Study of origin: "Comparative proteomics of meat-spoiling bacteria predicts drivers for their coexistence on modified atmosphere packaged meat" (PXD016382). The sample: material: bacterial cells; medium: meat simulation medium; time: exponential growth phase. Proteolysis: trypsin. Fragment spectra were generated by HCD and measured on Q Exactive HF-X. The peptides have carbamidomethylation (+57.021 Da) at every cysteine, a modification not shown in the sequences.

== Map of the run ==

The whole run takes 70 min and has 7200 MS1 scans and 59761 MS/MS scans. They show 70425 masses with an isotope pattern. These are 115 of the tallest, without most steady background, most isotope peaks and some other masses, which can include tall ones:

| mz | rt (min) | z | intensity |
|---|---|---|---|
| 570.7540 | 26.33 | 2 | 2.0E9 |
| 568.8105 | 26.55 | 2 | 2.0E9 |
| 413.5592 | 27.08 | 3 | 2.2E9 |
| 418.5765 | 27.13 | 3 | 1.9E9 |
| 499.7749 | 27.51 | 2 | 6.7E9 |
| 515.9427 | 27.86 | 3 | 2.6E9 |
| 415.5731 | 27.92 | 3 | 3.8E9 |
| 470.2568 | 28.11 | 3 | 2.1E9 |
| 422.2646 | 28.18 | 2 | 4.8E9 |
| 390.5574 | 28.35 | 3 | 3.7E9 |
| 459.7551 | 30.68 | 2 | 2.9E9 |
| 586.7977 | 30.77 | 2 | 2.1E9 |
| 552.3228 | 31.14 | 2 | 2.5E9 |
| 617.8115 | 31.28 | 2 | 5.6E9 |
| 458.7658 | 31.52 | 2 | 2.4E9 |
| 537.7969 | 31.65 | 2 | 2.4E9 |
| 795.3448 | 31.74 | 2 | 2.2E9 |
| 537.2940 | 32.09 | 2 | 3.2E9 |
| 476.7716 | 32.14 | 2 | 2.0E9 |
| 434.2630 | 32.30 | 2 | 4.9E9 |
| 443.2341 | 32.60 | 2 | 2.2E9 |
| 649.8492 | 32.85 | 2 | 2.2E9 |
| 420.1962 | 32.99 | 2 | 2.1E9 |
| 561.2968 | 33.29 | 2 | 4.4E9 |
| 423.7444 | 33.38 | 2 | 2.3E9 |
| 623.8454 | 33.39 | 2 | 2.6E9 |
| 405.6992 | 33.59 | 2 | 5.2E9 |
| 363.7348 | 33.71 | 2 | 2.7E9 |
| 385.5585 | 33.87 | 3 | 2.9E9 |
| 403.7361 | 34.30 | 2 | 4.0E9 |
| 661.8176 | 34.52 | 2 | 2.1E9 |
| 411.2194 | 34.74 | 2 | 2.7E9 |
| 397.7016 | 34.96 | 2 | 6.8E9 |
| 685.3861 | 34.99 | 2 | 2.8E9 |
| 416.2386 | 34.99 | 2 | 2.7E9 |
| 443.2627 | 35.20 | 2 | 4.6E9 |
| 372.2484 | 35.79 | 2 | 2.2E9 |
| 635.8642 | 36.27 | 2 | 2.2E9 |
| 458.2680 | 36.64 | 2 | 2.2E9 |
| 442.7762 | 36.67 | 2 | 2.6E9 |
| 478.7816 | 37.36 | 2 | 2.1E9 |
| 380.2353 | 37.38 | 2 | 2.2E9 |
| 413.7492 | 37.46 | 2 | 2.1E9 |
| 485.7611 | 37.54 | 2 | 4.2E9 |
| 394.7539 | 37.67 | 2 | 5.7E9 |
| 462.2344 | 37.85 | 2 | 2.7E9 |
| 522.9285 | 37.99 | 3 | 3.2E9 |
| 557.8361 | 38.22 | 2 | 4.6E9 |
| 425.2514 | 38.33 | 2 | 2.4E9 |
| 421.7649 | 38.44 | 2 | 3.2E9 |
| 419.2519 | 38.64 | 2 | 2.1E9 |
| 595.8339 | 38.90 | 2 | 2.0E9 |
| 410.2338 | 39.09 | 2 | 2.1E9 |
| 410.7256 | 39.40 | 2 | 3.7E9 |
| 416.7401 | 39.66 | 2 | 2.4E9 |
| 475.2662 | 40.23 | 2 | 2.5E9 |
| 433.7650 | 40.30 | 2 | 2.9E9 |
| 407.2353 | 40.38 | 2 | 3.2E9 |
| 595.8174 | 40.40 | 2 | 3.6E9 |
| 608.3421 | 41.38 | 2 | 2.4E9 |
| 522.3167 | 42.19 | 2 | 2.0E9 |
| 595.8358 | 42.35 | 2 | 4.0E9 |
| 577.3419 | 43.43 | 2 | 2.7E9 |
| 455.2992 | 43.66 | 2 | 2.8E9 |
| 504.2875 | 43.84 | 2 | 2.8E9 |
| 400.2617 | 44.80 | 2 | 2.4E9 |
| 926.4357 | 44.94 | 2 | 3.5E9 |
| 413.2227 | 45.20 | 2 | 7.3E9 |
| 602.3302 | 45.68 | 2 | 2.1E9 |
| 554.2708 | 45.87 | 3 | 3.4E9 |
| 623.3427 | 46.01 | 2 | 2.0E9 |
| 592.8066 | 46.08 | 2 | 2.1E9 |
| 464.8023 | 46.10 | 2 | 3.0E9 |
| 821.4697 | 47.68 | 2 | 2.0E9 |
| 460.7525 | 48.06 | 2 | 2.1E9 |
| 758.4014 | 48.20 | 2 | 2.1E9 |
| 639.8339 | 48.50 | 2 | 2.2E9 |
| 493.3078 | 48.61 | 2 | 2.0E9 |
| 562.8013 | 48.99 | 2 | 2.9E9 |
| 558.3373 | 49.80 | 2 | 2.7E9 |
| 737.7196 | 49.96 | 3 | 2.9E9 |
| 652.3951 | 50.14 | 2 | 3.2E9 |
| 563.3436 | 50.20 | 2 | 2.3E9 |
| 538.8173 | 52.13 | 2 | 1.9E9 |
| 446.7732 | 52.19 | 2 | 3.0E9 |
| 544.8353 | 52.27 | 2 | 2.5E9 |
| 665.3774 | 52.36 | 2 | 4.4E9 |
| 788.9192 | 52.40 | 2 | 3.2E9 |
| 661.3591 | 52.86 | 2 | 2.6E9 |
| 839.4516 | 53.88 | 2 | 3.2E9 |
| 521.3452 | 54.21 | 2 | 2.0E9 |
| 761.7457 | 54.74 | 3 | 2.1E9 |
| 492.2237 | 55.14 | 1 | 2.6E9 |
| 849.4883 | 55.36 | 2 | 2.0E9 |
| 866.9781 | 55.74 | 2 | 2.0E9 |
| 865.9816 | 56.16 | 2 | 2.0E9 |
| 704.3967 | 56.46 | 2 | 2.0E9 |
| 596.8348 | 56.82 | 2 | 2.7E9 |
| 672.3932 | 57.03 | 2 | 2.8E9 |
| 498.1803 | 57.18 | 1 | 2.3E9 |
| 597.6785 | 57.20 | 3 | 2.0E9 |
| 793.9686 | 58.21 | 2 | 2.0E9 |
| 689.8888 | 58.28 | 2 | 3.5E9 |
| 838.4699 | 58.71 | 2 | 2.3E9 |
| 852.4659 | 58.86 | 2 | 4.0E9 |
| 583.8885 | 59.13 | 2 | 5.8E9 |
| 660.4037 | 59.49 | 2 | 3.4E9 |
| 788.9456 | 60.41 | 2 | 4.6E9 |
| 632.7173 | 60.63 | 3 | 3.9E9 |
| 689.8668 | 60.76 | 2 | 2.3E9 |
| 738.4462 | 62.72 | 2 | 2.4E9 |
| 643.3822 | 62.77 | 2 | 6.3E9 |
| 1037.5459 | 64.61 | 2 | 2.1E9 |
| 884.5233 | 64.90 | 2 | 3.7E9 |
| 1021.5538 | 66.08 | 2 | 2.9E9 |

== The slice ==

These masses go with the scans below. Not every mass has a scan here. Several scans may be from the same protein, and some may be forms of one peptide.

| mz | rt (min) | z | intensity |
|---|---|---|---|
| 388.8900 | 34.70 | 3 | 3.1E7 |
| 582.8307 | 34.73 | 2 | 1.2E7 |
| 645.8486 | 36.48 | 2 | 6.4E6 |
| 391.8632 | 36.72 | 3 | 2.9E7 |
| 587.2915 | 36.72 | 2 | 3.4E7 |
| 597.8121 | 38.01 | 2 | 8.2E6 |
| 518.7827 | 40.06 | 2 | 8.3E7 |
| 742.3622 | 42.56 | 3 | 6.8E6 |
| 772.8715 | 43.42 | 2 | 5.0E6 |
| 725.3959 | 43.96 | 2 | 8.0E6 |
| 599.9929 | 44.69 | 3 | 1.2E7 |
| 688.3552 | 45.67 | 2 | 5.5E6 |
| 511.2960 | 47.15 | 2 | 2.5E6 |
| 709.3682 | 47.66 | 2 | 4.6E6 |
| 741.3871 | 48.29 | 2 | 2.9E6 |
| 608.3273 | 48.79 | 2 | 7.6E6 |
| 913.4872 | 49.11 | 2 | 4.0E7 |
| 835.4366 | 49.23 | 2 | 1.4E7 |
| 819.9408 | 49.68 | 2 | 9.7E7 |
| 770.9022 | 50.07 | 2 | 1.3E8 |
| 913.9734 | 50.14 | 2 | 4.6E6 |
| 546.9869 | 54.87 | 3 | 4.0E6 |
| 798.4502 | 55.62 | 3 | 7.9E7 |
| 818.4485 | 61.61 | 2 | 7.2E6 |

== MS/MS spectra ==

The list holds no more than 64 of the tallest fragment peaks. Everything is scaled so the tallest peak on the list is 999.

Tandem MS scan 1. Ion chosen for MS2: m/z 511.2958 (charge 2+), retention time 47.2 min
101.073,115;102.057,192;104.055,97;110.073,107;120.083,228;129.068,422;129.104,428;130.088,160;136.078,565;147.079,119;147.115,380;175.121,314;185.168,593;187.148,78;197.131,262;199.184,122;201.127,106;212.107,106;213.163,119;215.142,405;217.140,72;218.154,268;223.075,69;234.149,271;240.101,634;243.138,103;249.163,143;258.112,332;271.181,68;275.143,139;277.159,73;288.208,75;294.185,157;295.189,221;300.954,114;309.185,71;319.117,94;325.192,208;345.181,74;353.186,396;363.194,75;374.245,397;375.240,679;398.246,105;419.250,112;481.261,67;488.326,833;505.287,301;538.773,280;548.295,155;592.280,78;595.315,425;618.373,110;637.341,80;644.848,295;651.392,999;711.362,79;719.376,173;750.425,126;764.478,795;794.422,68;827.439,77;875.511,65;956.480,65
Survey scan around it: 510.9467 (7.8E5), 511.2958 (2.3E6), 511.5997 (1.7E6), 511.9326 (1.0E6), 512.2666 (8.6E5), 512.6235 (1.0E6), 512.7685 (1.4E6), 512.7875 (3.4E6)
Peaks accounted for:
- 101.073: imm(Q)
- 102.057: a1+
- 136.078: imm(Y)
- 175.121: y1+
- 240.101: b2-H2O+
- 258.112: b2+
- 271.181: y2-NH3+
- 288.208: y2+
- 353.186: b3-H2O+
- 375.240: y3+
- 488.326: y4+
- 651.392: y5+
- 764.478: y6+
- 875.511: y7-NH3+
Proposed sequence: EQLYLSIR - 99%
Protein: YhaN AAA domain-containing protein (CNY62_03330, A0A1D2LVH4)

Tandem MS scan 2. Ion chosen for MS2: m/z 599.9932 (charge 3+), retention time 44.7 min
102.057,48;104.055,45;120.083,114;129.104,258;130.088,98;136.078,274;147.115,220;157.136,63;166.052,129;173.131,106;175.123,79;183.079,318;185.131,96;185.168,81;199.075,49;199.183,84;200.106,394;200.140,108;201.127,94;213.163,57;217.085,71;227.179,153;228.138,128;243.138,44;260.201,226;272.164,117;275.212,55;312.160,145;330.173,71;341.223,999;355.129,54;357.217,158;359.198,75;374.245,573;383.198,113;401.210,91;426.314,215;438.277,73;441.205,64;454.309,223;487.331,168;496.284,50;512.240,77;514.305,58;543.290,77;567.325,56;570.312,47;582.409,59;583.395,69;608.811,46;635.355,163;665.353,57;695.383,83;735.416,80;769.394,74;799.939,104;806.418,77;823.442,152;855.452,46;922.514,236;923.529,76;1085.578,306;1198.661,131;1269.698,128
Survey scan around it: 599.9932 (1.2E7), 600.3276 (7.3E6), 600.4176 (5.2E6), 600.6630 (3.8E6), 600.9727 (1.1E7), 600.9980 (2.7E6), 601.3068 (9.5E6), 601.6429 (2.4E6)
Peaks accounted for:
- 102.057: imm(E)
- 129.104: y1-H2O+
- 130.088: y1-NH3+
- 136.078: imm(Y)
- 147.115: y1+
- 183.079: b2-NH3+
- 200.106: b2+
- 272.164: int. SIA
- 275.212: y2+
- 312.160: int. ESI-H2O
- 330.173: int. ESI
- 401.210: int. ESIA
- 438.277: y3+
- 512.240: b5-NH3+
- 543.290: y8++
- 567.325: y4+
- 635.355: y10++
- 695.383: y5+
- 735.416: y12++
- 799.939: y13++
- 806.418: y6-NH3+
- 823.442: y6+
- 855.452: y14-NH3++
- 922.514: y7+
- 1085.578: y8+
- 1198.661: y9+
- 1269.698: y10+
Proposed sequence: AQESIALYVQQEYKK - 99%
Protein: ABC transporter substrate-binding protein (CNY62_11230, A0A1D2KW31)

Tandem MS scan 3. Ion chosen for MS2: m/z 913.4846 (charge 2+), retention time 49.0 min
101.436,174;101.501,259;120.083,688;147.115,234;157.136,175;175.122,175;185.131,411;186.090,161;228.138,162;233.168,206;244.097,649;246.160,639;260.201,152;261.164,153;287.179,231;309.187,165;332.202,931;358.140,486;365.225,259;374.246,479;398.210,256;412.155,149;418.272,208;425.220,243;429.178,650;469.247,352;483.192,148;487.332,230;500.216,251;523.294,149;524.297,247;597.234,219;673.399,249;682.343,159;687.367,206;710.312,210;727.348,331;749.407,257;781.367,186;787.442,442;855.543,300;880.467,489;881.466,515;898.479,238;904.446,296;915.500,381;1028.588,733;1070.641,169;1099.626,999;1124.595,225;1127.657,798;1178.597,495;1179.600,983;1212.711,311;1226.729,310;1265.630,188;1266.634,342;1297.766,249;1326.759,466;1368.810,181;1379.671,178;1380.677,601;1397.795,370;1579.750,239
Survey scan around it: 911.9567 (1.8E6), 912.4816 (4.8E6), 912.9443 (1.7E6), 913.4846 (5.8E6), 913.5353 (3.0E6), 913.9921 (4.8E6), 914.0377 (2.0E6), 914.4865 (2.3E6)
Peaks accounted for:
- 147.115: y1+
- 244.097: b2+
- 260.201: y2+
- 358.140: b3+
- 374.246: y3+
- 412.155: b4-NH3+
- 429.178: b4+
- 483.192: b5-NH3+
- 487.332: y4+
- 500.216: b5+
- 597.234: b6-NH3+
- 673.399: y6+
- 727.348: b7+
- 781.367: b8-NH3+
- 787.442: y7+
- 898.479: y8-NH3+
- 915.500: y8+
- 1028.588: y9+
- 1099.626: y10+
- 1212.711: y11+
- 1326.759: y12+
- 1397.795: y13+
Proposed sequence: DQNAANLALQNGEINLK - 99%
Protein: ABC transporter substrate-binding protein (CNY62_11230, A0A1D2KW31)
Probably co-isolated: ALFINSPSNPTGTVYSR [z=2] - y1+ 175.122, b2+ 185.131, b3+ 332.202, y3+ 425.220, y8+ 880.467, y11+ 1178.597, y12+ 1265.630, y13+ 1379.671

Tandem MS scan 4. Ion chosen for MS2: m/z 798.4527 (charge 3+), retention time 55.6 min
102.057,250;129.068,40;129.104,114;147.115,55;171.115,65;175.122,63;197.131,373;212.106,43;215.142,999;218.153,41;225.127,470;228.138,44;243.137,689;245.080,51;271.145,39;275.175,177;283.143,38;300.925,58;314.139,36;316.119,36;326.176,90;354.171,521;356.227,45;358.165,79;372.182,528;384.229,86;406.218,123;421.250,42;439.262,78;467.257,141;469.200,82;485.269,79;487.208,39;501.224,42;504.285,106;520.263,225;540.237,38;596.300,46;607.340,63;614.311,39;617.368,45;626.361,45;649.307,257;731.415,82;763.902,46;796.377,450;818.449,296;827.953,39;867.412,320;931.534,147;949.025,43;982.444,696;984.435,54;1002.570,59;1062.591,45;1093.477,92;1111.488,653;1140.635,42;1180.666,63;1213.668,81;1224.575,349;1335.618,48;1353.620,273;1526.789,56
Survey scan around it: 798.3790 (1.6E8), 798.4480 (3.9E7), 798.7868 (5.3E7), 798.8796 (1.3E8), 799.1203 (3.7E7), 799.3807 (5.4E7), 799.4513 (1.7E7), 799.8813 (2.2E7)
Peaks accounted for:
- 102.057: imm(E)
- 171.115: b2+
- 175.122: y1+
- 384.229: b4+
- 504.285: y4+
- 607.340: y11++
- 617.368: y5+
- 626.361: b6+
- 731.415: y6+
- 763.902: y14++
- 818.449: y7+
- 827.953: y15++
- 931.534: y8+
- 949.025: y17++
- 1002.570: y9+
- 1062.591: y19++
- 1140.635: y21++
- 1180.666: b11+
- 1213.668: y11+
- 1526.789: y14+
Proposed sequence: IGVNLELKPTDPNALSNITLDR - 90%
Protein: ABC transporter substrate-binding protein (CNY62_11230, A0A1D2KW31)

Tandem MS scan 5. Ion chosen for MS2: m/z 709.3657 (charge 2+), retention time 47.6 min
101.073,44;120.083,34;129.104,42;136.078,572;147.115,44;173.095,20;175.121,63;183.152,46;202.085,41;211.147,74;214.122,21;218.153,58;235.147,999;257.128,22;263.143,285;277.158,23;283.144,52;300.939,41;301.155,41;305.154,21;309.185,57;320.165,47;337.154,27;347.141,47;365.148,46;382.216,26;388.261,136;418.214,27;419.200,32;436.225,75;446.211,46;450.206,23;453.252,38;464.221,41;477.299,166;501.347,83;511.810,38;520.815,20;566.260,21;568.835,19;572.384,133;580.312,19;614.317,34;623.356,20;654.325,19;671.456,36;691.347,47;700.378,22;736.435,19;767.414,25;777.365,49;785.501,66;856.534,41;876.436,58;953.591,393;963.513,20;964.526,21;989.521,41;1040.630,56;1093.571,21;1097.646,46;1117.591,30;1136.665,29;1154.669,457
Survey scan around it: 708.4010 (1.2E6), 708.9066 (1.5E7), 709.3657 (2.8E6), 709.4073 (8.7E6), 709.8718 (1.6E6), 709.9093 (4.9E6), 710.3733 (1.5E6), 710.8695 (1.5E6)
Peaks accounted for:
- 101.073: imm(Q)
- 173.095: b2+
- 175.121: y1+
- 283.144: b3-H2O+
- 301.155: b3+
- 614.317: y10-H2O++
- 623.356: b6-H2O+
- 777.365: y6+
- 876.436: y7+
- 989.521: y8+
- 1117.591: y9+
Proposed sequence: TAQQLVNEMVER - 90%
Protein: YhaN AAA domain-containing protein (CNY62_03330, A0A1D2LVH4)
Probably co-isolated: YVGGSPANVAIGLAK [z=2] - y1+ 147.115, y2+ 218.153, b2+ 263.143, b3+ 320.165, y4+ 388.261, b5+ 464.221, y5+ 501.347, y6+ 572.384, y7+ 671.456, y8+ 785.501, y9+ 856.534, y10+ 953.591, y11+ 1040.630, y12+ 1097.646, y13+ 1154.669

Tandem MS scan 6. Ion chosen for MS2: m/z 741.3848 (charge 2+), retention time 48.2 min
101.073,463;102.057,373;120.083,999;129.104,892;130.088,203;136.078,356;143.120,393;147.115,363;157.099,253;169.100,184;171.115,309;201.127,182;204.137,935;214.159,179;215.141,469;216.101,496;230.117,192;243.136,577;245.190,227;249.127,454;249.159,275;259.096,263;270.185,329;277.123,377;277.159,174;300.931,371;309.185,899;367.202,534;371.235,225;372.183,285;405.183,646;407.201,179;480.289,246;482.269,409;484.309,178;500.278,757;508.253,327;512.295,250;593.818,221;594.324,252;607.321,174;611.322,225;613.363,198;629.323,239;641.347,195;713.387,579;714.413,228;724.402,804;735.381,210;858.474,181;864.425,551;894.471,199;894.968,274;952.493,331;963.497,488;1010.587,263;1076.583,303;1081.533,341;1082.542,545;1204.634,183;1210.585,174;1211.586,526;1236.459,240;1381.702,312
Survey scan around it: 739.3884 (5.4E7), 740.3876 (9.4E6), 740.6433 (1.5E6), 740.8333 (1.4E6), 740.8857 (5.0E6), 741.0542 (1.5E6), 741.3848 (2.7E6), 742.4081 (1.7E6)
Peaks accounted for:
- 101.073: imm(Q)
- 102.057: imm(E)
- 120.083: imm(F)
- 129.104: y1-H2O+
- 130.088: y1-NH3+
- 147.115: y1+
- 249.127: a2+
- 277.123: b2+
- 405.183: b3+
- 407.201: y3+
- 508.253: y4+
- 593.818: y10-H2O++
- 594.324: y10-H2O++ isotope
- 607.321: y5+
- 735.381: y6+
- 864.425: y7+
- 963.497: y8+
- 1076.583: y9+
- 1204.634: y10+
Proposed sequence: FEQLVEQVTMEK picked at isotope +1 - 99%
Protein: YhaN AAA domain-containing protein (CNY62_03330, A0A1D2LVH4)

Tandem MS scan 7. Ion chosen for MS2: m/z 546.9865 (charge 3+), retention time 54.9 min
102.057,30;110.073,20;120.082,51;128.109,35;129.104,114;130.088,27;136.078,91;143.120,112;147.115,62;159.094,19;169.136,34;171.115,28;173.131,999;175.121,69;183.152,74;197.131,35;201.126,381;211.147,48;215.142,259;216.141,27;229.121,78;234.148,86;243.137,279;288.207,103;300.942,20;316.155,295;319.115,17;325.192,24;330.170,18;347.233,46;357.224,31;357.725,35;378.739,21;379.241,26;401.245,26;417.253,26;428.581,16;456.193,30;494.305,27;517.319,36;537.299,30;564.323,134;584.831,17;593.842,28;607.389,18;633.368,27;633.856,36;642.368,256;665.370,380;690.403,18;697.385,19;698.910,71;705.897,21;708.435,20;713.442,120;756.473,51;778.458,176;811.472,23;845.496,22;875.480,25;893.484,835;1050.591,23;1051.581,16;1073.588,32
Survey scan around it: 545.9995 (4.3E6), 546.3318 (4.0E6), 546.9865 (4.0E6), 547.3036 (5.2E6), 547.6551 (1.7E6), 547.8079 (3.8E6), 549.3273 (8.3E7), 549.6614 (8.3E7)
Peaks accounted for:
- 102.057: imm(E)
- 110.073: imm(H)
- 120.082: imm(F)
- 129.104: y1-H2O+
- 130.088: y1-NH3+
- 147.115: y1+
- 215.142: a2+
- 234.148: y2+
- 243.137: b2+
- 325.192: int. PLN
- 347.233: y3+
- 428.581: y11+++
- 494.305: y4+
- 537.299: y9++
- 564.323: b10-H2O++
- 584.831: y10-H2O++
- 593.842: y10++
- 607.389: y5+
- 633.368: y11-H2O++
- 633.856: y11-NH3++
- 642.368: y11++
- 690.403: y12-NH3++
- 698.910: y12++
- 708.435: y6+
- 845.496: y7+
- 1073.588: y9+
Proposed sequence: LELPLNNHTLFLSK - 99%
Protein: YhaN AAA domain-containing protein (CNY62_03330, A0A1D2LVH4)
Probably co-isolated: SIDITFEIR [z=2] - y1+ 175.121, b2+ 201.126, y2+ 288.207, b3+ 316.155, y3+ 417.253, y5+ 665.370, y6+ 778.458, y7+ 893.484

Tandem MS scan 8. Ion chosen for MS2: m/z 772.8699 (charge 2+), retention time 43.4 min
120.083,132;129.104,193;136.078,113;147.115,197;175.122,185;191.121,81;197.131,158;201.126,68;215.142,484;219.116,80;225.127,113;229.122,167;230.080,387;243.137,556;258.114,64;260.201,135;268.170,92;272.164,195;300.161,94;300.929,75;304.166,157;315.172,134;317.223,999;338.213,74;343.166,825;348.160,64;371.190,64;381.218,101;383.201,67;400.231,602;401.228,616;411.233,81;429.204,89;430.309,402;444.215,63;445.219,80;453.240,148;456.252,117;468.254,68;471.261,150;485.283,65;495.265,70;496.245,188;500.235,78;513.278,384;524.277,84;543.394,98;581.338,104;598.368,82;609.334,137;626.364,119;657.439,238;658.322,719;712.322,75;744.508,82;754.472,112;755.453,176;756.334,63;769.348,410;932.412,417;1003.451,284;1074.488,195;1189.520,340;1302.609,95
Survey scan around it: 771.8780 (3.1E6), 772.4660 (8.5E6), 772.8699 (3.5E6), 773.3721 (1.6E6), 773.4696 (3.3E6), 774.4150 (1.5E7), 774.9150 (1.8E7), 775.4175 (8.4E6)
Peaks accounted for:
- 129.104: y1-H2O+
- 136.078: imm(Y)
- 147.115: y1+
- 201.126: y2-NH3+
- 215.142: a2+
- 225.127: b2-H2O+
- 243.137: b2+
- 258.114: int. DAA
- 300.161: int. IDA
- 338.213: b3-H2O+
- 381.218: y3+
- 453.240: b4-H2O+
- 524.277: b5-H2O+
- 712.322: y6+
- 769.348: y7+
- 932.412: y8+
- 1003.451: y9+
- 1074.488: y10+
- 1189.520: y11+
- 1302.609: y12+
Proposed sequence: ELIDAAYGSDEYAK - 98%
Protein: ABC transporter substrate-binding protein (CNY62_11230, A0A1D2KW31)

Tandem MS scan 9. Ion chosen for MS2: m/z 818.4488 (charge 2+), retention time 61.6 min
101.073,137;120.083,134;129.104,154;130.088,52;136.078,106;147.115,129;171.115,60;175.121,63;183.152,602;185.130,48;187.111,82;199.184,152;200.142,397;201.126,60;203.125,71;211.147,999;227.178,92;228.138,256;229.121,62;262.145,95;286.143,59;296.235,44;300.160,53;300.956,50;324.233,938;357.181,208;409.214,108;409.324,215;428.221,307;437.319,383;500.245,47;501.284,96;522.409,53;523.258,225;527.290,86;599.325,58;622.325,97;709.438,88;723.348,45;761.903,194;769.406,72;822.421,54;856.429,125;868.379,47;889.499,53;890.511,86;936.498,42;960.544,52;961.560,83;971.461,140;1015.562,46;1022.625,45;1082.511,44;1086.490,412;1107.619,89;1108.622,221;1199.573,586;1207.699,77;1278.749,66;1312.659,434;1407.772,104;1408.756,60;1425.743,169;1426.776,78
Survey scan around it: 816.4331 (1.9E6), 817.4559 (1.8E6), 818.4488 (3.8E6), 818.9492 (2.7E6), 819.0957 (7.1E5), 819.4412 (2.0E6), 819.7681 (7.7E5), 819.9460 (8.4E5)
Peaks accounted for:
- 120.083: imm(F)
- 129.104: y1-H2O+
- 130.088: y1-NH3+
- 147.115: y1+
- 183.152: a2+
- 199.184: int. II-CO
- 201.126: int. ID-CO
- 211.147: b2+
- 227.178: int. II
- 229.121: int. ID
- 262.145: y2+
- 296.235: a3+
- 324.233: b3+
- 409.214: y3+
- 409.324: a4+
- 437.319: b4+
- 523.258: y4+
- 622.325: y5+
- 761.903: y13++
- 856.429: y7+
- 971.461: y8+
- 1086.490: y9+
- 1199.573: y10+
- 1312.659: y11+
- 1425.743: y12+
Proposed sequence: LPIIIDDSFVNFDK - 99%
Protein: YhaN AAA domain-containing protein (CNY62_03330, A0A1D2LVH4)

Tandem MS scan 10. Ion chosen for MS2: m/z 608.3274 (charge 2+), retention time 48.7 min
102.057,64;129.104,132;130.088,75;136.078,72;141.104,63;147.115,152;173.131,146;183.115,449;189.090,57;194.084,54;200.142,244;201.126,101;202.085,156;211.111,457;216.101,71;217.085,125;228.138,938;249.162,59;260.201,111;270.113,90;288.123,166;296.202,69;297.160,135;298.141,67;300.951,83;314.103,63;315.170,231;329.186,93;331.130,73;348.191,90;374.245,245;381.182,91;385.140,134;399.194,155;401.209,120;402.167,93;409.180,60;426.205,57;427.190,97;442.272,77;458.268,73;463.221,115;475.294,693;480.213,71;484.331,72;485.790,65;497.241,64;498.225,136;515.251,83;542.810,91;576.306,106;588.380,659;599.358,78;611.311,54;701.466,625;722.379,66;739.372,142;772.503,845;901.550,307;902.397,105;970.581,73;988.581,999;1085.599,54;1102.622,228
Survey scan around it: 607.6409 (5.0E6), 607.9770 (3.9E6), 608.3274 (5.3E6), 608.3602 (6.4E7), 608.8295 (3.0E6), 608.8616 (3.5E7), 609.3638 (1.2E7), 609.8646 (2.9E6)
Peaks accounted for:
- 129.104: y1-H2O+
- 130.088: y1-NH3+
- 136.078: imm(Y)
- 147.115: y1+
- 173.131: a2+
- 183.115: b2-H2O+
- 201.126: b2+
- 296.202: b3-H2O+
- 348.191: y3+
- 463.221: y4+
- 576.306: y5+
- 739.372: y6+
Proposed sequence: LSIYYLN(+0.98)NSK - 85%
Protein: ABC transporter substrate-binding protein (CNY62_11230, A0A1D2KW31)

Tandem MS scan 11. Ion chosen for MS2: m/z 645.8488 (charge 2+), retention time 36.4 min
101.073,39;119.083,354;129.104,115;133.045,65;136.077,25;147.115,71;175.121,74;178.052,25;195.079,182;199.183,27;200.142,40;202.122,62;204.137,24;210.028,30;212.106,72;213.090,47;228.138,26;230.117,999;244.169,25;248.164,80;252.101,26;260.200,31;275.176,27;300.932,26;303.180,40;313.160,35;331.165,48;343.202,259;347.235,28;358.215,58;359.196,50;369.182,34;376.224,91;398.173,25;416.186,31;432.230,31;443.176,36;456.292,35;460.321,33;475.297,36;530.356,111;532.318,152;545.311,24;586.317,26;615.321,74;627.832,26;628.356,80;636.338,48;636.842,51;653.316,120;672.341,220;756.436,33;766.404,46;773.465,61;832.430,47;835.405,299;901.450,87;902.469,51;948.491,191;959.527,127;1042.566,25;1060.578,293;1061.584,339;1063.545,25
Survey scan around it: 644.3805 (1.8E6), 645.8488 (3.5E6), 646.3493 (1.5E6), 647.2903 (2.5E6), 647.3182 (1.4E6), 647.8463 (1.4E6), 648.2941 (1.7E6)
Peaks accounted for:
- 101.073: imm(Q)
- 129.104: y1-H2O+
- 136.077: imm(Y)
- 147.115: y1+
- 202.122: a2+
- 204.137: y2+
- 212.106: b2-H2O+
- 213.090: b2-NH3+
- 230.117: b2+
- 275.176: y3+
- 343.202: b3+
- 398.173: int. GPNE
- 456.292: b4+
- 586.317: y11-H2O++
- 615.321: y6+
- 636.842: precursor-H2O++
- 672.341: y7+
- 835.405: y8+
- 948.491: y9+
- 1061.584: y10+
Proposed sequence: TQIIYGPNEAGK - 99%
Protein: YhaN AAA domain-containing protein (CNY62_03330, A0A1D2LVH4)

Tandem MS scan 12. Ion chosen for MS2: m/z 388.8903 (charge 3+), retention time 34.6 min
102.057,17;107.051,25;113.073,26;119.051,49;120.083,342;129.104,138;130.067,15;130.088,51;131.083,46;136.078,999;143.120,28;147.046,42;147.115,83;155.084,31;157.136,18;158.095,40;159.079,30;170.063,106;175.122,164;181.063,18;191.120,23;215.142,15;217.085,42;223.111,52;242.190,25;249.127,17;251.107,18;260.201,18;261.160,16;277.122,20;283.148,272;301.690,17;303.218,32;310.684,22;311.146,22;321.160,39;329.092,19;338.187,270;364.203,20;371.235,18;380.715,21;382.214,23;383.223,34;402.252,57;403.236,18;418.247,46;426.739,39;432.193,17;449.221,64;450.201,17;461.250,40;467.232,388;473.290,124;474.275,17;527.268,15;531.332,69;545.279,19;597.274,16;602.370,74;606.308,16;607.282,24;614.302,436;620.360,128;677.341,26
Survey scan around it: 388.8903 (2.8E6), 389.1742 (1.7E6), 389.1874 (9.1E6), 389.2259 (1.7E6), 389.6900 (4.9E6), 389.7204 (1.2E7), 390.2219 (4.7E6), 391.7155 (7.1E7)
Peaks accounted for:
- 129.104: y1-H2O+
- 130.088: y1-NH3+
- 136.078: imm(Y)
- 147.115: y1+
- 301.690: y5++
- 303.218: y2+
- 382.214: b4-H2O+
- 383.223: y6++
- 418.247: y3+
- 426.739: y7++
- 474.275: y8-H2O++
- 531.332: y4+
- 545.279: b5-H2O+
- 602.370: y5+
Proposed sequence: QALSYALDRK - 99%
Protein: ABC transporter substrate-binding protein (CNY62_11230, A0A1D2KW31)

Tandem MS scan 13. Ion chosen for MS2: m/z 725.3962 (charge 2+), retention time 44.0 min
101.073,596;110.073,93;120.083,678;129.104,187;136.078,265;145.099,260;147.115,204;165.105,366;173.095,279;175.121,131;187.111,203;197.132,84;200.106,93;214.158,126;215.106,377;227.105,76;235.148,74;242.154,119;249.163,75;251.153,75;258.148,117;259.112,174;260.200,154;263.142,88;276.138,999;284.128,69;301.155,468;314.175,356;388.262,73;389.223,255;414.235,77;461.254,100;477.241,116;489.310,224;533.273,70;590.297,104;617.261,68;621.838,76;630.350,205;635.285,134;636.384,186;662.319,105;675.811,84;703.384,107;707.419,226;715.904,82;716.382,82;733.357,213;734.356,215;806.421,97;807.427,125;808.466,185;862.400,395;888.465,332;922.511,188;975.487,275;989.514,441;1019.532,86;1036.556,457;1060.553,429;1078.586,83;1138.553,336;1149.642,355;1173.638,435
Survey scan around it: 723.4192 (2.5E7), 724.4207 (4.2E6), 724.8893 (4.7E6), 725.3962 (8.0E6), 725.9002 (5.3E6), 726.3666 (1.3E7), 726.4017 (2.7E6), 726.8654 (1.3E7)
Peaks accounted for:
- 101.073: imm(Q)
- 120.083: imm(F)
- 129.104: y1-H2O+
- 145.099: a2+
- 147.115: y1+
- 173.095: b2+
- 260.200: y2+
- 284.128: b3-NH3+
- 301.155: b3+
- 388.262: y3+
- 489.310: y4+
- 630.350: y11-H2O++
- 636.384: y5+
- 707.419: y6+
- 808.466: y7+
- 922.511: y8+
- 1019.532: y9-NH3+
- 1036.556: y9+
- 1149.642: y10+
Proposed sequence: TAQLNNTAFTQLK - 99%
Protein: YhaN AAA domain-containing protein (CNY62_03330, A0A1D2LVH4)
Probably co-isolated: DVVYIEAEESAAR [z=2] - y1+ 175.121, b2+ 215.106, b3+ 314.175, b4+ 477.241, y5+ 533.273, y6+ 662.319, y7+ 733.357, y8+ 862.400, y9+ 975.487, y10+ 1138.553

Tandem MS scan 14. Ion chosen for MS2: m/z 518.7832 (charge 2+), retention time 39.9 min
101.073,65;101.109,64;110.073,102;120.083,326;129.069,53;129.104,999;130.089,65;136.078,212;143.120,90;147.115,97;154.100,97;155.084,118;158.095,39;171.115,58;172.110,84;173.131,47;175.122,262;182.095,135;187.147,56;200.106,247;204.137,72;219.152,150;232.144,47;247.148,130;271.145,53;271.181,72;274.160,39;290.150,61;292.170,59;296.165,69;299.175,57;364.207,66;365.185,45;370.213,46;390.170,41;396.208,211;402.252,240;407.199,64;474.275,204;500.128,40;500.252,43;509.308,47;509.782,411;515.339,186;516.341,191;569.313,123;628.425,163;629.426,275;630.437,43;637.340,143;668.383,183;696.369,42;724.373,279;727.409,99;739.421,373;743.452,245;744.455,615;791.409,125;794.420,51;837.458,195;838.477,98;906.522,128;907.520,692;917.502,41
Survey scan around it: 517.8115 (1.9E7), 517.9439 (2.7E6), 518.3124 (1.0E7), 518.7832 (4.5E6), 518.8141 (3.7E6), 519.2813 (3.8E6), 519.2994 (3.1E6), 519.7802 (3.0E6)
Against scan 12, this peptide measures about 128.10 Da lighter. Shifted by that mass: scan 12's y2+ to 175.122 (y1+ here), y3+ to 290.150 (y2+ here), y5+ to 474.275 (y4+ here).
Peaks accounted for:
- 101.073: a1+
- 136.078: imm(Y)
- 158.095: y1-NH3+
- 172.110: a2+
- 175.122: y1+
- 182.095: b2-H2O+
- 200.106: b2+
- 290.150: y2+
- 296.165: b3-NH3+
- 474.275: y4+
- 509.782: precursor-H2O++
- 637.340: y5+
- 724.373: y6+
- 837.458: y7+
Proposed sequence: QALSYALDR - 99%
Protein: ABC transporter substrate-binding protein (CNY62_11230, A0A1D2KW31)
Probably co-isolated: KYDLIAVGR [z=2] - y2+ 232.144, b2+ 292.170, y4+ 402.252, b3+ 407.199, y5+ 515.339, y6+ 628.425, y7+ 743.452, y8+ 906.522

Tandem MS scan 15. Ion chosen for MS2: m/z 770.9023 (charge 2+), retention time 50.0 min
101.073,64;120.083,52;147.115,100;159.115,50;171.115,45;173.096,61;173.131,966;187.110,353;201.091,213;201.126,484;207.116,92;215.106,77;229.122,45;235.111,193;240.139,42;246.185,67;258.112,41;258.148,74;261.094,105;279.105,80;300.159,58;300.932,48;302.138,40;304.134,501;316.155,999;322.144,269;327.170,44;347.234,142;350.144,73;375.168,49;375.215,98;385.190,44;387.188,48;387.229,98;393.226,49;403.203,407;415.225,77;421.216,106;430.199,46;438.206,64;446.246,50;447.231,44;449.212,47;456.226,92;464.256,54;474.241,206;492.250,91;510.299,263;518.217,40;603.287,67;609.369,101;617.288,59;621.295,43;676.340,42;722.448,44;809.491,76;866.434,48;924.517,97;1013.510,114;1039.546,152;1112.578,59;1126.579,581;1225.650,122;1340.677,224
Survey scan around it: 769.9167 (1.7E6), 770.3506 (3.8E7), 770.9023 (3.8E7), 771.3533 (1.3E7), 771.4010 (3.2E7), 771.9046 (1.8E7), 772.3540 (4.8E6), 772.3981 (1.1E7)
Peaks accounted for:
- 147.115: y1+
- 159.115: int. VS-CO
- 173.131: a2+
- 187.110: int. VS
- 201.126: b2+
- 215.106: int. DV
- 229.122: int. LD
- 246.185: y2+
- 302.138: int. DVS
- 316.155: b3+
- 347.234: y3+
- 387.229: a4+
- 415.225: b4+
- 510.299: y4+
- 609.369: y5+
- 617.288: b6+
- 722.448: y6+
- 809.491: y7+
- 924.517: y8+
- 1039.546: y9+
- 1126.579: y10+
- 1225.650: y11+
- 1340.677: y12+
Proposed sequence: SLDVSDDSLVYTVK - 99%
Protein: ABC transporter substrate-binding protein (CNY62_11230, A0A1D2KW31)
Probably co-isolated: TAQEVFDEAIQYK [z=2] - b2+ 173.096, b4+ 430.199, b6+ 676.340, y7+ 866.434, y8+ 1013.510, y9+ 1112.578

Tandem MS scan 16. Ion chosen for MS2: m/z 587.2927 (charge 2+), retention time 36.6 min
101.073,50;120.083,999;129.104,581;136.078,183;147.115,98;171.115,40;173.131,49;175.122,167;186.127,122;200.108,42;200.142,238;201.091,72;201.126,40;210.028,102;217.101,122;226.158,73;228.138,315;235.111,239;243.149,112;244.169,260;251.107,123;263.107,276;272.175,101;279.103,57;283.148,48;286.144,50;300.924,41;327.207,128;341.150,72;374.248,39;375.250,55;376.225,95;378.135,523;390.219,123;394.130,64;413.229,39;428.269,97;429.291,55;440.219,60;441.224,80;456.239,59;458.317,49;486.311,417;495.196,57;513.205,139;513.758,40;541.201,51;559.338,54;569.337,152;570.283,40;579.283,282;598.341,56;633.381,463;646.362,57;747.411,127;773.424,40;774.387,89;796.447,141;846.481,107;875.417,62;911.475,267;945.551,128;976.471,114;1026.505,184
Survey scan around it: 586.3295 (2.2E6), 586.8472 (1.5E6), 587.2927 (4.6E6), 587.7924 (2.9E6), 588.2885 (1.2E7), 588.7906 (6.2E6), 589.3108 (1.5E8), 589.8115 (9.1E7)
Peaks accounted for:
- 120.083: imm(F)
- 129.104: y1-H2O+
- 136.078: imm(Y)
- 147.115: y1+
- 186.127: int. GK
- 226.158: y2-H2O+
- 235.111: a2+
- 243.149: int. GGK
- 244.169: y2+
- 251.107: int. DY-CO
- 263.107: b2+
- 279.103: int. DY
- 378.135: b3+
- 390.219: int. FGGK
- 394.130: int. DDY
- 429.291: y4+
- 456.239: y8++
- 486.311: y5+
- 513.205: a4+
- 513.758: y9++
- 541.201: b4+
- 633.381: y6+
- 796.447: y7+
- 911.475: y8+
- 1026.505: y9+
Proposed sequence: FDDYFGGKPK - 99%
Protein: ABC transporter substrate-binding protein (CNY62_11230, A0A1D2KW31)

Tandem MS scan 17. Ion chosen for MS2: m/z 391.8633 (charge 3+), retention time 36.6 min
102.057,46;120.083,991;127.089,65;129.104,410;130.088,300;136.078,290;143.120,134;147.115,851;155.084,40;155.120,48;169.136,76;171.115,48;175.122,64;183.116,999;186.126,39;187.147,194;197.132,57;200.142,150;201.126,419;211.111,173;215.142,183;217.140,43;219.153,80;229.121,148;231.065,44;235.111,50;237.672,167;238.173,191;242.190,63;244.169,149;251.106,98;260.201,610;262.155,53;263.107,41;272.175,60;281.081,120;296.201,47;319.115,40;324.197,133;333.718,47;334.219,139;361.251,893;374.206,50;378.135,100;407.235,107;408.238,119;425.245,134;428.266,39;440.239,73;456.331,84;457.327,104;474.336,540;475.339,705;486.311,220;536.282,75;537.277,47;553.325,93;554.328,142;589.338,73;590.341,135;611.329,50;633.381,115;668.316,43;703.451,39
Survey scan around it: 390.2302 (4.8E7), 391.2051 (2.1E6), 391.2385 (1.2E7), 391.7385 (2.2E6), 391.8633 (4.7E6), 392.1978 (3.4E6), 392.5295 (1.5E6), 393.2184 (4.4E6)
Same neutral mass as scan 16, in a different charge state and at about the same time. Shared peaks include scan 16's b2+, b3+, y1+, y2+, y5+ and y6+.
Peaks accounted for:
- 120.083: imm(F)
- 129.104: y1-H2O+
- 130.088: y1-NH3+
- 136.078: imm(Y)
- 147.115: y1+
- 235.111: a2+
- 244.169: y2+
- 263.107: b2+
- 378.135: b3+
- 486.311: y5+
- 633.381: y6+
Proposed sequence: FDDYFGGKPK - 99%
Protein: ABC transporter substrate-binding protein (CNY62_11230, A0A1D2KW31)

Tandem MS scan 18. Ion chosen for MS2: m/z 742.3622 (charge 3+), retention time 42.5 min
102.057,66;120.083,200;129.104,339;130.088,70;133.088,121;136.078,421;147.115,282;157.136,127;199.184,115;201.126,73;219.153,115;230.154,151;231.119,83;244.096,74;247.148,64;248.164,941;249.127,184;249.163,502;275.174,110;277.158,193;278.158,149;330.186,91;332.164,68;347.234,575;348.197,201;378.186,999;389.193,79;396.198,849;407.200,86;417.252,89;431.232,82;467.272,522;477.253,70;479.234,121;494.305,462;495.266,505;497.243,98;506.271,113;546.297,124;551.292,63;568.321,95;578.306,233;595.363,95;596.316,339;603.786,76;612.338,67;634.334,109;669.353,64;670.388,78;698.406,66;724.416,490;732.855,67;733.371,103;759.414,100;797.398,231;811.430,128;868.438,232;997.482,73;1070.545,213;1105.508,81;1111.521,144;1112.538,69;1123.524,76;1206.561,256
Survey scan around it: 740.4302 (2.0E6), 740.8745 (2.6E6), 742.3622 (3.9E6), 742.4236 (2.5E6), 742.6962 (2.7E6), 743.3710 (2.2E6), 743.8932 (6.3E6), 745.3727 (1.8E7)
Peaks accounted for:
- 102.057: imm(E)
- 129.104: y1-H2O+
- 130.088: y1-NH3+
- 136.078: imm(Y)
- 147.115: y1+
- 157.136: a2+
- 278.158: y2+
- 389.193: y3-H2O+
- 407.200: y3+
- 506.271: y4+
- 634.334: y5+
- 670.388: b6+
- 797.398: y6+
- 868.438: y7+
- 997.482: y8+
- 1111.521: y9+
Proposed sequence: ALKDELSNNENEAYQVEMK - 99%
Protein: YhaN AAA domain-containing protein (CNY62_03330, A0A1D2LVH4)

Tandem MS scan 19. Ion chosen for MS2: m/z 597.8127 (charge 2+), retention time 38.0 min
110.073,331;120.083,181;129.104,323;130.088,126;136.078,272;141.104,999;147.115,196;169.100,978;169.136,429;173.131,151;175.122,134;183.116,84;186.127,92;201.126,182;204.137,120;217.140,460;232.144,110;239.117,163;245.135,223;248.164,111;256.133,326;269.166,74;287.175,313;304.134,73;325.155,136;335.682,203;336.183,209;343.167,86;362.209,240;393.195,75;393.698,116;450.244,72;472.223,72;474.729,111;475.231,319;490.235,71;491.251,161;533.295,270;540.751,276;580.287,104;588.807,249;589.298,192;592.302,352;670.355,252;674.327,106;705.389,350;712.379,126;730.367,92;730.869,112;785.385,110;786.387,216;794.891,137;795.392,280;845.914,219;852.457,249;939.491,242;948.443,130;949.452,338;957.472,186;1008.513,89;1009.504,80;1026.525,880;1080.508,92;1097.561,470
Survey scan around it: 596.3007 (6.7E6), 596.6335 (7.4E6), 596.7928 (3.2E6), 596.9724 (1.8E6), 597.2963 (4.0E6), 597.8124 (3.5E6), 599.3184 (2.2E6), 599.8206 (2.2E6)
Peaks accounted for:
- 120.083: imm(F)
- 129.104: y1-H2O+
- 130.088: y1-NH3+
- 141.104: a2+
- 147.115: y1+
- 169.100: b2+
- 248.164: y2+
- 256.133: b3+
- 325.155: b4-H2O+
- 343.167: b4+
- 362.209: y3+
- 472.223: b5-H2O+
- 490.235: b5+
- 491.251: y4+
- 588.807: precursor-H2O++
- 589.298: precursor-NH3++
- 592.302: y5+
- 705.389: y6+
- 852.457: y7+
- 939.491: y8+
- 1008.513: y9-H2O+
- 1009.504: y9-NH3+
- 1026.525: y9+
- 1097.561: y10+
Proposed sequence: PASSFLTENTK - 99%
Protein: ABC transporter substrate-binding protein (CNY62_11230, A0A1D2KW31)

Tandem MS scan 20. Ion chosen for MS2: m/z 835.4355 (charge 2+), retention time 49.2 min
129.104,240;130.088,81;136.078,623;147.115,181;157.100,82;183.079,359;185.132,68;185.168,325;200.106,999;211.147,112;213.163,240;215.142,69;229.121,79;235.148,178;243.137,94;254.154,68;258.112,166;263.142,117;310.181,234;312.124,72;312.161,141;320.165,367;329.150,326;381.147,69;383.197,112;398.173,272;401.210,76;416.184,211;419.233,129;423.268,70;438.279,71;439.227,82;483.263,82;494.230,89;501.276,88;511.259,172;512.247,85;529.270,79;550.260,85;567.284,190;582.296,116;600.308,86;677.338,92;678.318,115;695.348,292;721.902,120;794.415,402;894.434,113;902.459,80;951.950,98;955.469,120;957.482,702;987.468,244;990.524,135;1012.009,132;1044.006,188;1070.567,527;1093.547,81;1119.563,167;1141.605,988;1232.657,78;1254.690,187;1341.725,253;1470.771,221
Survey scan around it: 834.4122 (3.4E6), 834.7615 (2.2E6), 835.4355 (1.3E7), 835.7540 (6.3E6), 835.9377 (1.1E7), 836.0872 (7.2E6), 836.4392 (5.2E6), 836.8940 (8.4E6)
Compared with scan 2, the neutral mass is about 128.10 Da lighter. Shared peaks include scan 2's b2+ and y1+. Moved by the same mass: that scan's y3+ to 310.181 (y2+ here), y4+ to 439.227 (y3+ here), y5+ to 567.284 (y4+ here), y6+ to 695.348 (y5+ here), y7+ to 794.415 (y6+ here).
Peaks accounted for:
- 129.104: y1-H2O+
- 130.088: y1-NH3+
- 136.078: imm(Y)
- 147.115: y1+
- 183.079: b2-NH3+
- 185.132: int. IA
- 200.106: b2+
- 235.148: int. YV-CO
- 258.112: int. QE
- 263.142: int. YV
- 310.181: y2+
- 312.124: b3-NH3+
- 329.150: b3+
- 398.173: b4-H2O+
- 401.210: int. ESIA
- 416.184: b4+
- 439.227: y3+
- 501.276: a5+
- 511.259: b5-H2O+
- 512.247: b5-NH3+
- 529.270: b5+
- 550.260: y4-NH3+
- 567.284: y4+
- 582.296: b6-H2O+
- 600.308: b6+
- 677.338: y5-H2O+
- 678.318: y5-NH3+
- 695.348: y5+
- 794.415: y6+
- 957.482: y7+
- 1070.567: y8+
- 1141.605: y9+
- 1254.690: y10+
- 1341.725: y11+
- 1470.771: y12+
Proposed sequence: AQESIALYVQQEYK - 99%
Protein: ABC transporter substrate-binding protein (CNY62_11230, A0A1D2KW31)

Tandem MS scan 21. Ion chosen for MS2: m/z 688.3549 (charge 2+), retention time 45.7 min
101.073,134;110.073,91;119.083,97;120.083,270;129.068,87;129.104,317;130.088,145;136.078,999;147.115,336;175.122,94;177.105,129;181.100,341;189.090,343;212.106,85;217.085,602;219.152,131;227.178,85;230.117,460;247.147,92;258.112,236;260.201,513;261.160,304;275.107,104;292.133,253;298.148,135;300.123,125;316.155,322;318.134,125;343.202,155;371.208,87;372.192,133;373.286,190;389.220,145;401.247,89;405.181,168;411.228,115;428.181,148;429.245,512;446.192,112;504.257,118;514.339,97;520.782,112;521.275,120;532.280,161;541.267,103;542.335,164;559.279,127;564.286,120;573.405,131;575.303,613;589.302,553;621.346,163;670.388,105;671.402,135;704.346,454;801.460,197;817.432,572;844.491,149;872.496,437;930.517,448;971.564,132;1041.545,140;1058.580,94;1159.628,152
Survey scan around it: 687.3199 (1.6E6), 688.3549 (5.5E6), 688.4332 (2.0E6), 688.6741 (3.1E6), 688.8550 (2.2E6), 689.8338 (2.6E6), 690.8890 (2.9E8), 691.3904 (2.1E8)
Peaks accounted for:
- 101.073: imm(Q)
- 129.104: y1-H2O+
- 130.088: y1-NH3+
- 147.115: y1+
- 189.090: a2+
- 217.085: b2+
- 261.160: y2+
- 300.123: b3-H2O+
- 318.134: b3+
- 343.202: int. TQL
- 371.208: y3-H2O+
- 372.192: y3-NH3+
- 389.220: y3+
- 428.181: b4-H2O+
- 446.192: b4+
- 521.275: y8-NH3++
- 541.267: b5-H2O+
- 559.279: b5+
- 575.303: y4+
- 704.346: y5+
- 817.432: y6+
- 930.517: y7+
- 1041.545: y8-NH3+
- 1058.580: y8+
- 1159.628: y9+
Proposed sequence: SETQLLEWQNK - 99%
Protein: YhaN AAA domain-containing protein (CNY62_03330, A0A1D2LVH4)

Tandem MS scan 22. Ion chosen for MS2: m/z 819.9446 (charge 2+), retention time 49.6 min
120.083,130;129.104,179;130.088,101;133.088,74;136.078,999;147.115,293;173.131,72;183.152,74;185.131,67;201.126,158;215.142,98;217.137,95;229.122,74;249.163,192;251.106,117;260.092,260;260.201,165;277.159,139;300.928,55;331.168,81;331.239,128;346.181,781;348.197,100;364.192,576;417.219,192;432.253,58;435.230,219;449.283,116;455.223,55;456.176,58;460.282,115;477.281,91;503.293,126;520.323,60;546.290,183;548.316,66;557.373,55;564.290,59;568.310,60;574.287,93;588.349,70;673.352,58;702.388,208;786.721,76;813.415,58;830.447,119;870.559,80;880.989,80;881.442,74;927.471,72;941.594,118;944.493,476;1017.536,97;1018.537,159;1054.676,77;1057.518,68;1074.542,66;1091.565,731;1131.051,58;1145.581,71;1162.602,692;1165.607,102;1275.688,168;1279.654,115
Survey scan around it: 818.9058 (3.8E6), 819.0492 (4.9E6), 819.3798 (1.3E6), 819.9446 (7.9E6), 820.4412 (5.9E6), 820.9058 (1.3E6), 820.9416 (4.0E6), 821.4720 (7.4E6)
Peaks accounted for:
- 120.083: imm(F)
- 129.104: y1-H2O+
- 130.088: y1-NH3+
- 136.078: imm(Y)
- 147.115: y1+
- 173.131: a2+
- 185.131: int. LA
- 201.126: b2+
- 249.163: int. YL-CO
- 251.106: int. SY
- 260.201: y2+
- 277.159: int. YL
- 331.239: y3+
- 346.181: b3-H2O+
- 348.197: int. YLA
- 364.192: b3+
- 435.230: int. SYLA
- 449.283: a4+
- 460.282: y4+
- 477.281: b4+
- 520.323: a5+
- 546.290: y9++
- 548.316: b5+
- 588.349: y5+
- 702.388: y6+
- 813.415: y7-NH3+
- 830.447: y7+
- 927.471: y8-NH3+
- 944.493: y8+
- 1074.542: y9-NH3+
- 1091.565: y9+
- 1145.581: y10-NH3+
- 1162.602: y10+
- 1275.688: y11+
Proposed sequence: LSYLAFNQNQEALK - 99%
Protein: ABC transporter substrate-binding protein (CNY62_11230, A0A1D2KW31)

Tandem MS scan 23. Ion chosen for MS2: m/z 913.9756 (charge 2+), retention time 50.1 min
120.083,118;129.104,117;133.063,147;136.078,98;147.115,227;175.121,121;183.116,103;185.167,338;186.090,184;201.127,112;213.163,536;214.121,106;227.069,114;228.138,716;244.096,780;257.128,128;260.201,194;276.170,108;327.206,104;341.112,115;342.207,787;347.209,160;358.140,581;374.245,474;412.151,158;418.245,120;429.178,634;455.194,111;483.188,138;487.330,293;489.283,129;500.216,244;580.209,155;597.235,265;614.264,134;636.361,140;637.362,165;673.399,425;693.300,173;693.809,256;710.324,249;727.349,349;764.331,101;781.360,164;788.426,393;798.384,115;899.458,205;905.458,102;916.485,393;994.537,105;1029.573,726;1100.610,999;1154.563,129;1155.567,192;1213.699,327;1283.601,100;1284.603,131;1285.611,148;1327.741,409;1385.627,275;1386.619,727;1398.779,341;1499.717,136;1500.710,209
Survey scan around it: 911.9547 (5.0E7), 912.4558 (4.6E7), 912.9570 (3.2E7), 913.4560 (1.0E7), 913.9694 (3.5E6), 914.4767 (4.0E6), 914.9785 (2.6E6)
Compared with scan 3, the neutral mass is about 0.98 Da heavier. Recurring here: that scan's b4+, b5+, b7+, y1+, y2+, y3+, y4+ and y6+. Moved by the same mass: scan 3's y7+ to 788.426, y8+ to 916.485, y9+ to 1029.573, y10+ to 1100.610, y11+ to 1213.699.
Peaks accounted for:
- 129.104: y1-H2O+
- 147.115: y1+
- 186.090: int. NA
- 227.069: b2-NH3+
- 228.138: int. NL
- 244.096: b2+
- 257.128: int. NAA
- 260.201: y2+
- 341.112: b3-NH3+
- 358.140: b3+
- 374.245: y3+
- 412.151: b4-NH3+
- 429.178: b4+
- 483.188: b5-NH3+
- 487.330: y4+
- 500.216: b5+
- 597.235: b6-NH3+
- 614.264: b6+
- 673.399: y6+
- 710.324: b7-NH3+
- 727.349: b7+
- 781.360: b8-NH3+
- 788.426: y7+
- 798.384: b8+
- 899.458: y8-NH3+
- 905.458: precursor-NH3++
- 916.485: y8+
- 1029.573: y9+
- 1100.610: y10+
- 1154.563: b11+
- 1213.699: y11+
- 1327.741: y12+
- 1398.779: y13+
Proposed sequence: DQNAANLALQN(+0.98)GEINLK - 99%
Protein: ABC transporter substrate-binding protein (CNY62_11230, A0A1D2KW31)

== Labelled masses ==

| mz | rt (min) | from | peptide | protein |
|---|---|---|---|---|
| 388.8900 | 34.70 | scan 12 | QALSYALDRK | ABC transporter substrate-binding protein (A0A1D2KW31) |
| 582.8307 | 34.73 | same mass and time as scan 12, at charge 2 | QALSYALDRK | ABC transporter substrate-binding protein (A0A1D2KW31) |
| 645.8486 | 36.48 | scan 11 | TQIIYGPNEAGK | YhaN AAA domain-containing protein (A0A1D2LVH4) |
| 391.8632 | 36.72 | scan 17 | FDDYFGGKPK | ABC transporter substrate-binding protein (A0A1D2KW31) |
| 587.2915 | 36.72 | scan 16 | FDDYFGGKPK | ABC transporter substrate-binding protein (A0A1D2KW31) |
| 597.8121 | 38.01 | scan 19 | PASSFLTENTK | ABC transporter substrate-binding protein (A0A1D2KW31) |
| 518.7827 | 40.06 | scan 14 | QALSYALDR | ABC transporter substrate-binding protein (A0A1D2KW31) |
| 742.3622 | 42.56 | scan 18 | ALKDELSNNENEAYQVEMK | YhaN AAA domain-containing protein (A0A1D2LVH4) |
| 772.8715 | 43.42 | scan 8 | ELIDAAYGSDEYAK | ABC transporter substrate-binding protein (A0A1D2KW31) |
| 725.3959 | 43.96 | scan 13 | TAQLNNTAFTQLK | YhaN AAA domain-containing protein (A0A1D2LVH4) |
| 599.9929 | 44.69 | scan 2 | AQESIALYVQQEYKK | ABC transporter substrate-binding protein (A0A1D2KW31) |
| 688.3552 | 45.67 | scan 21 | SETQLLEWQNK | YhaN AAA domain-containing protein (A0A1D2LVH4) |
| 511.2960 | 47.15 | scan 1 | EQLYLSIR | YhaN AAA domain-containing protein (A0A1D2LVH4) |
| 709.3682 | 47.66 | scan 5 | TAQQLVNEMVER | YhaN AAA domain-containing protein (A0A1D2LVH4) |
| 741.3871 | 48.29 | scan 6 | FEQLVEQVTMEK picked at isotope +1 | YhaN AAA domain-containing protein (A0A1D2LVH4) |
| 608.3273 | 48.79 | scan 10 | LSIYYLN(+0.98)NSK | ABC transporter substrate-binding protein (A0A1D2KW31) |
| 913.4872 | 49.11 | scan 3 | DQNAANLALQNGEINLK | ABC transporter substrate-binding protein (A0A1D2KW31) |
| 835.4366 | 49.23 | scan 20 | AQESIALYVQQEYK | ABC transporter substrate-binding protein (A0A1D2KW31) |
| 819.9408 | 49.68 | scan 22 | LSYLAFNQNQEALK | ABC transporter substrate-binding protein (A0A1D2KW31) |
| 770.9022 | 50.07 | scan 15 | SLDVSDDSLVYTVK | ABC transporter substrate-binding protein (A0A1D2KW31) |
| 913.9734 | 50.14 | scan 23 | DQNAANLALQN(+0.98)GEINLK | ABC transporter substrate-binding protein (A0A1D2KW31) |
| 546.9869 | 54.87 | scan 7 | LELPLNNHTLFLSK | YhaN AAA domain-containing protein (A0A1D2LVH4) |
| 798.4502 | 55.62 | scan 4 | IGVNLELKPTDPNALSNITLDR | ABC transporter substrate-binding protein (A0A1D2KW31) |
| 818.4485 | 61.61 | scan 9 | LPIIIDDSFVNFDK | YhaN AAA domain-containing protein (A0A1D2LVH4) |

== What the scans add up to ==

- Scans 1, 5, 6, 7, 9, 11, 13, 18 and 21: 9 peptides of YhaN AAA domain-containing protein (CNY62_03330, A0A1D2LVH4). These scans cover residues 25-36, 199-211, 217-227, 276-294, 527-552, 764-775, 831-838 and 851-864 of its 909 residues.
- Scans 2, 3, 4, 8, 10, 12, 14, 15, 16, 17, 19, 20, 22 and 23: 12 peptides of ABC transporter substrate-binding protein (CNY62_11230, A0A1D2KW31). These scans cover residues 87-100, 218-227, 238-254, 280-293, 299-333 and 364-410 of its 524 residues.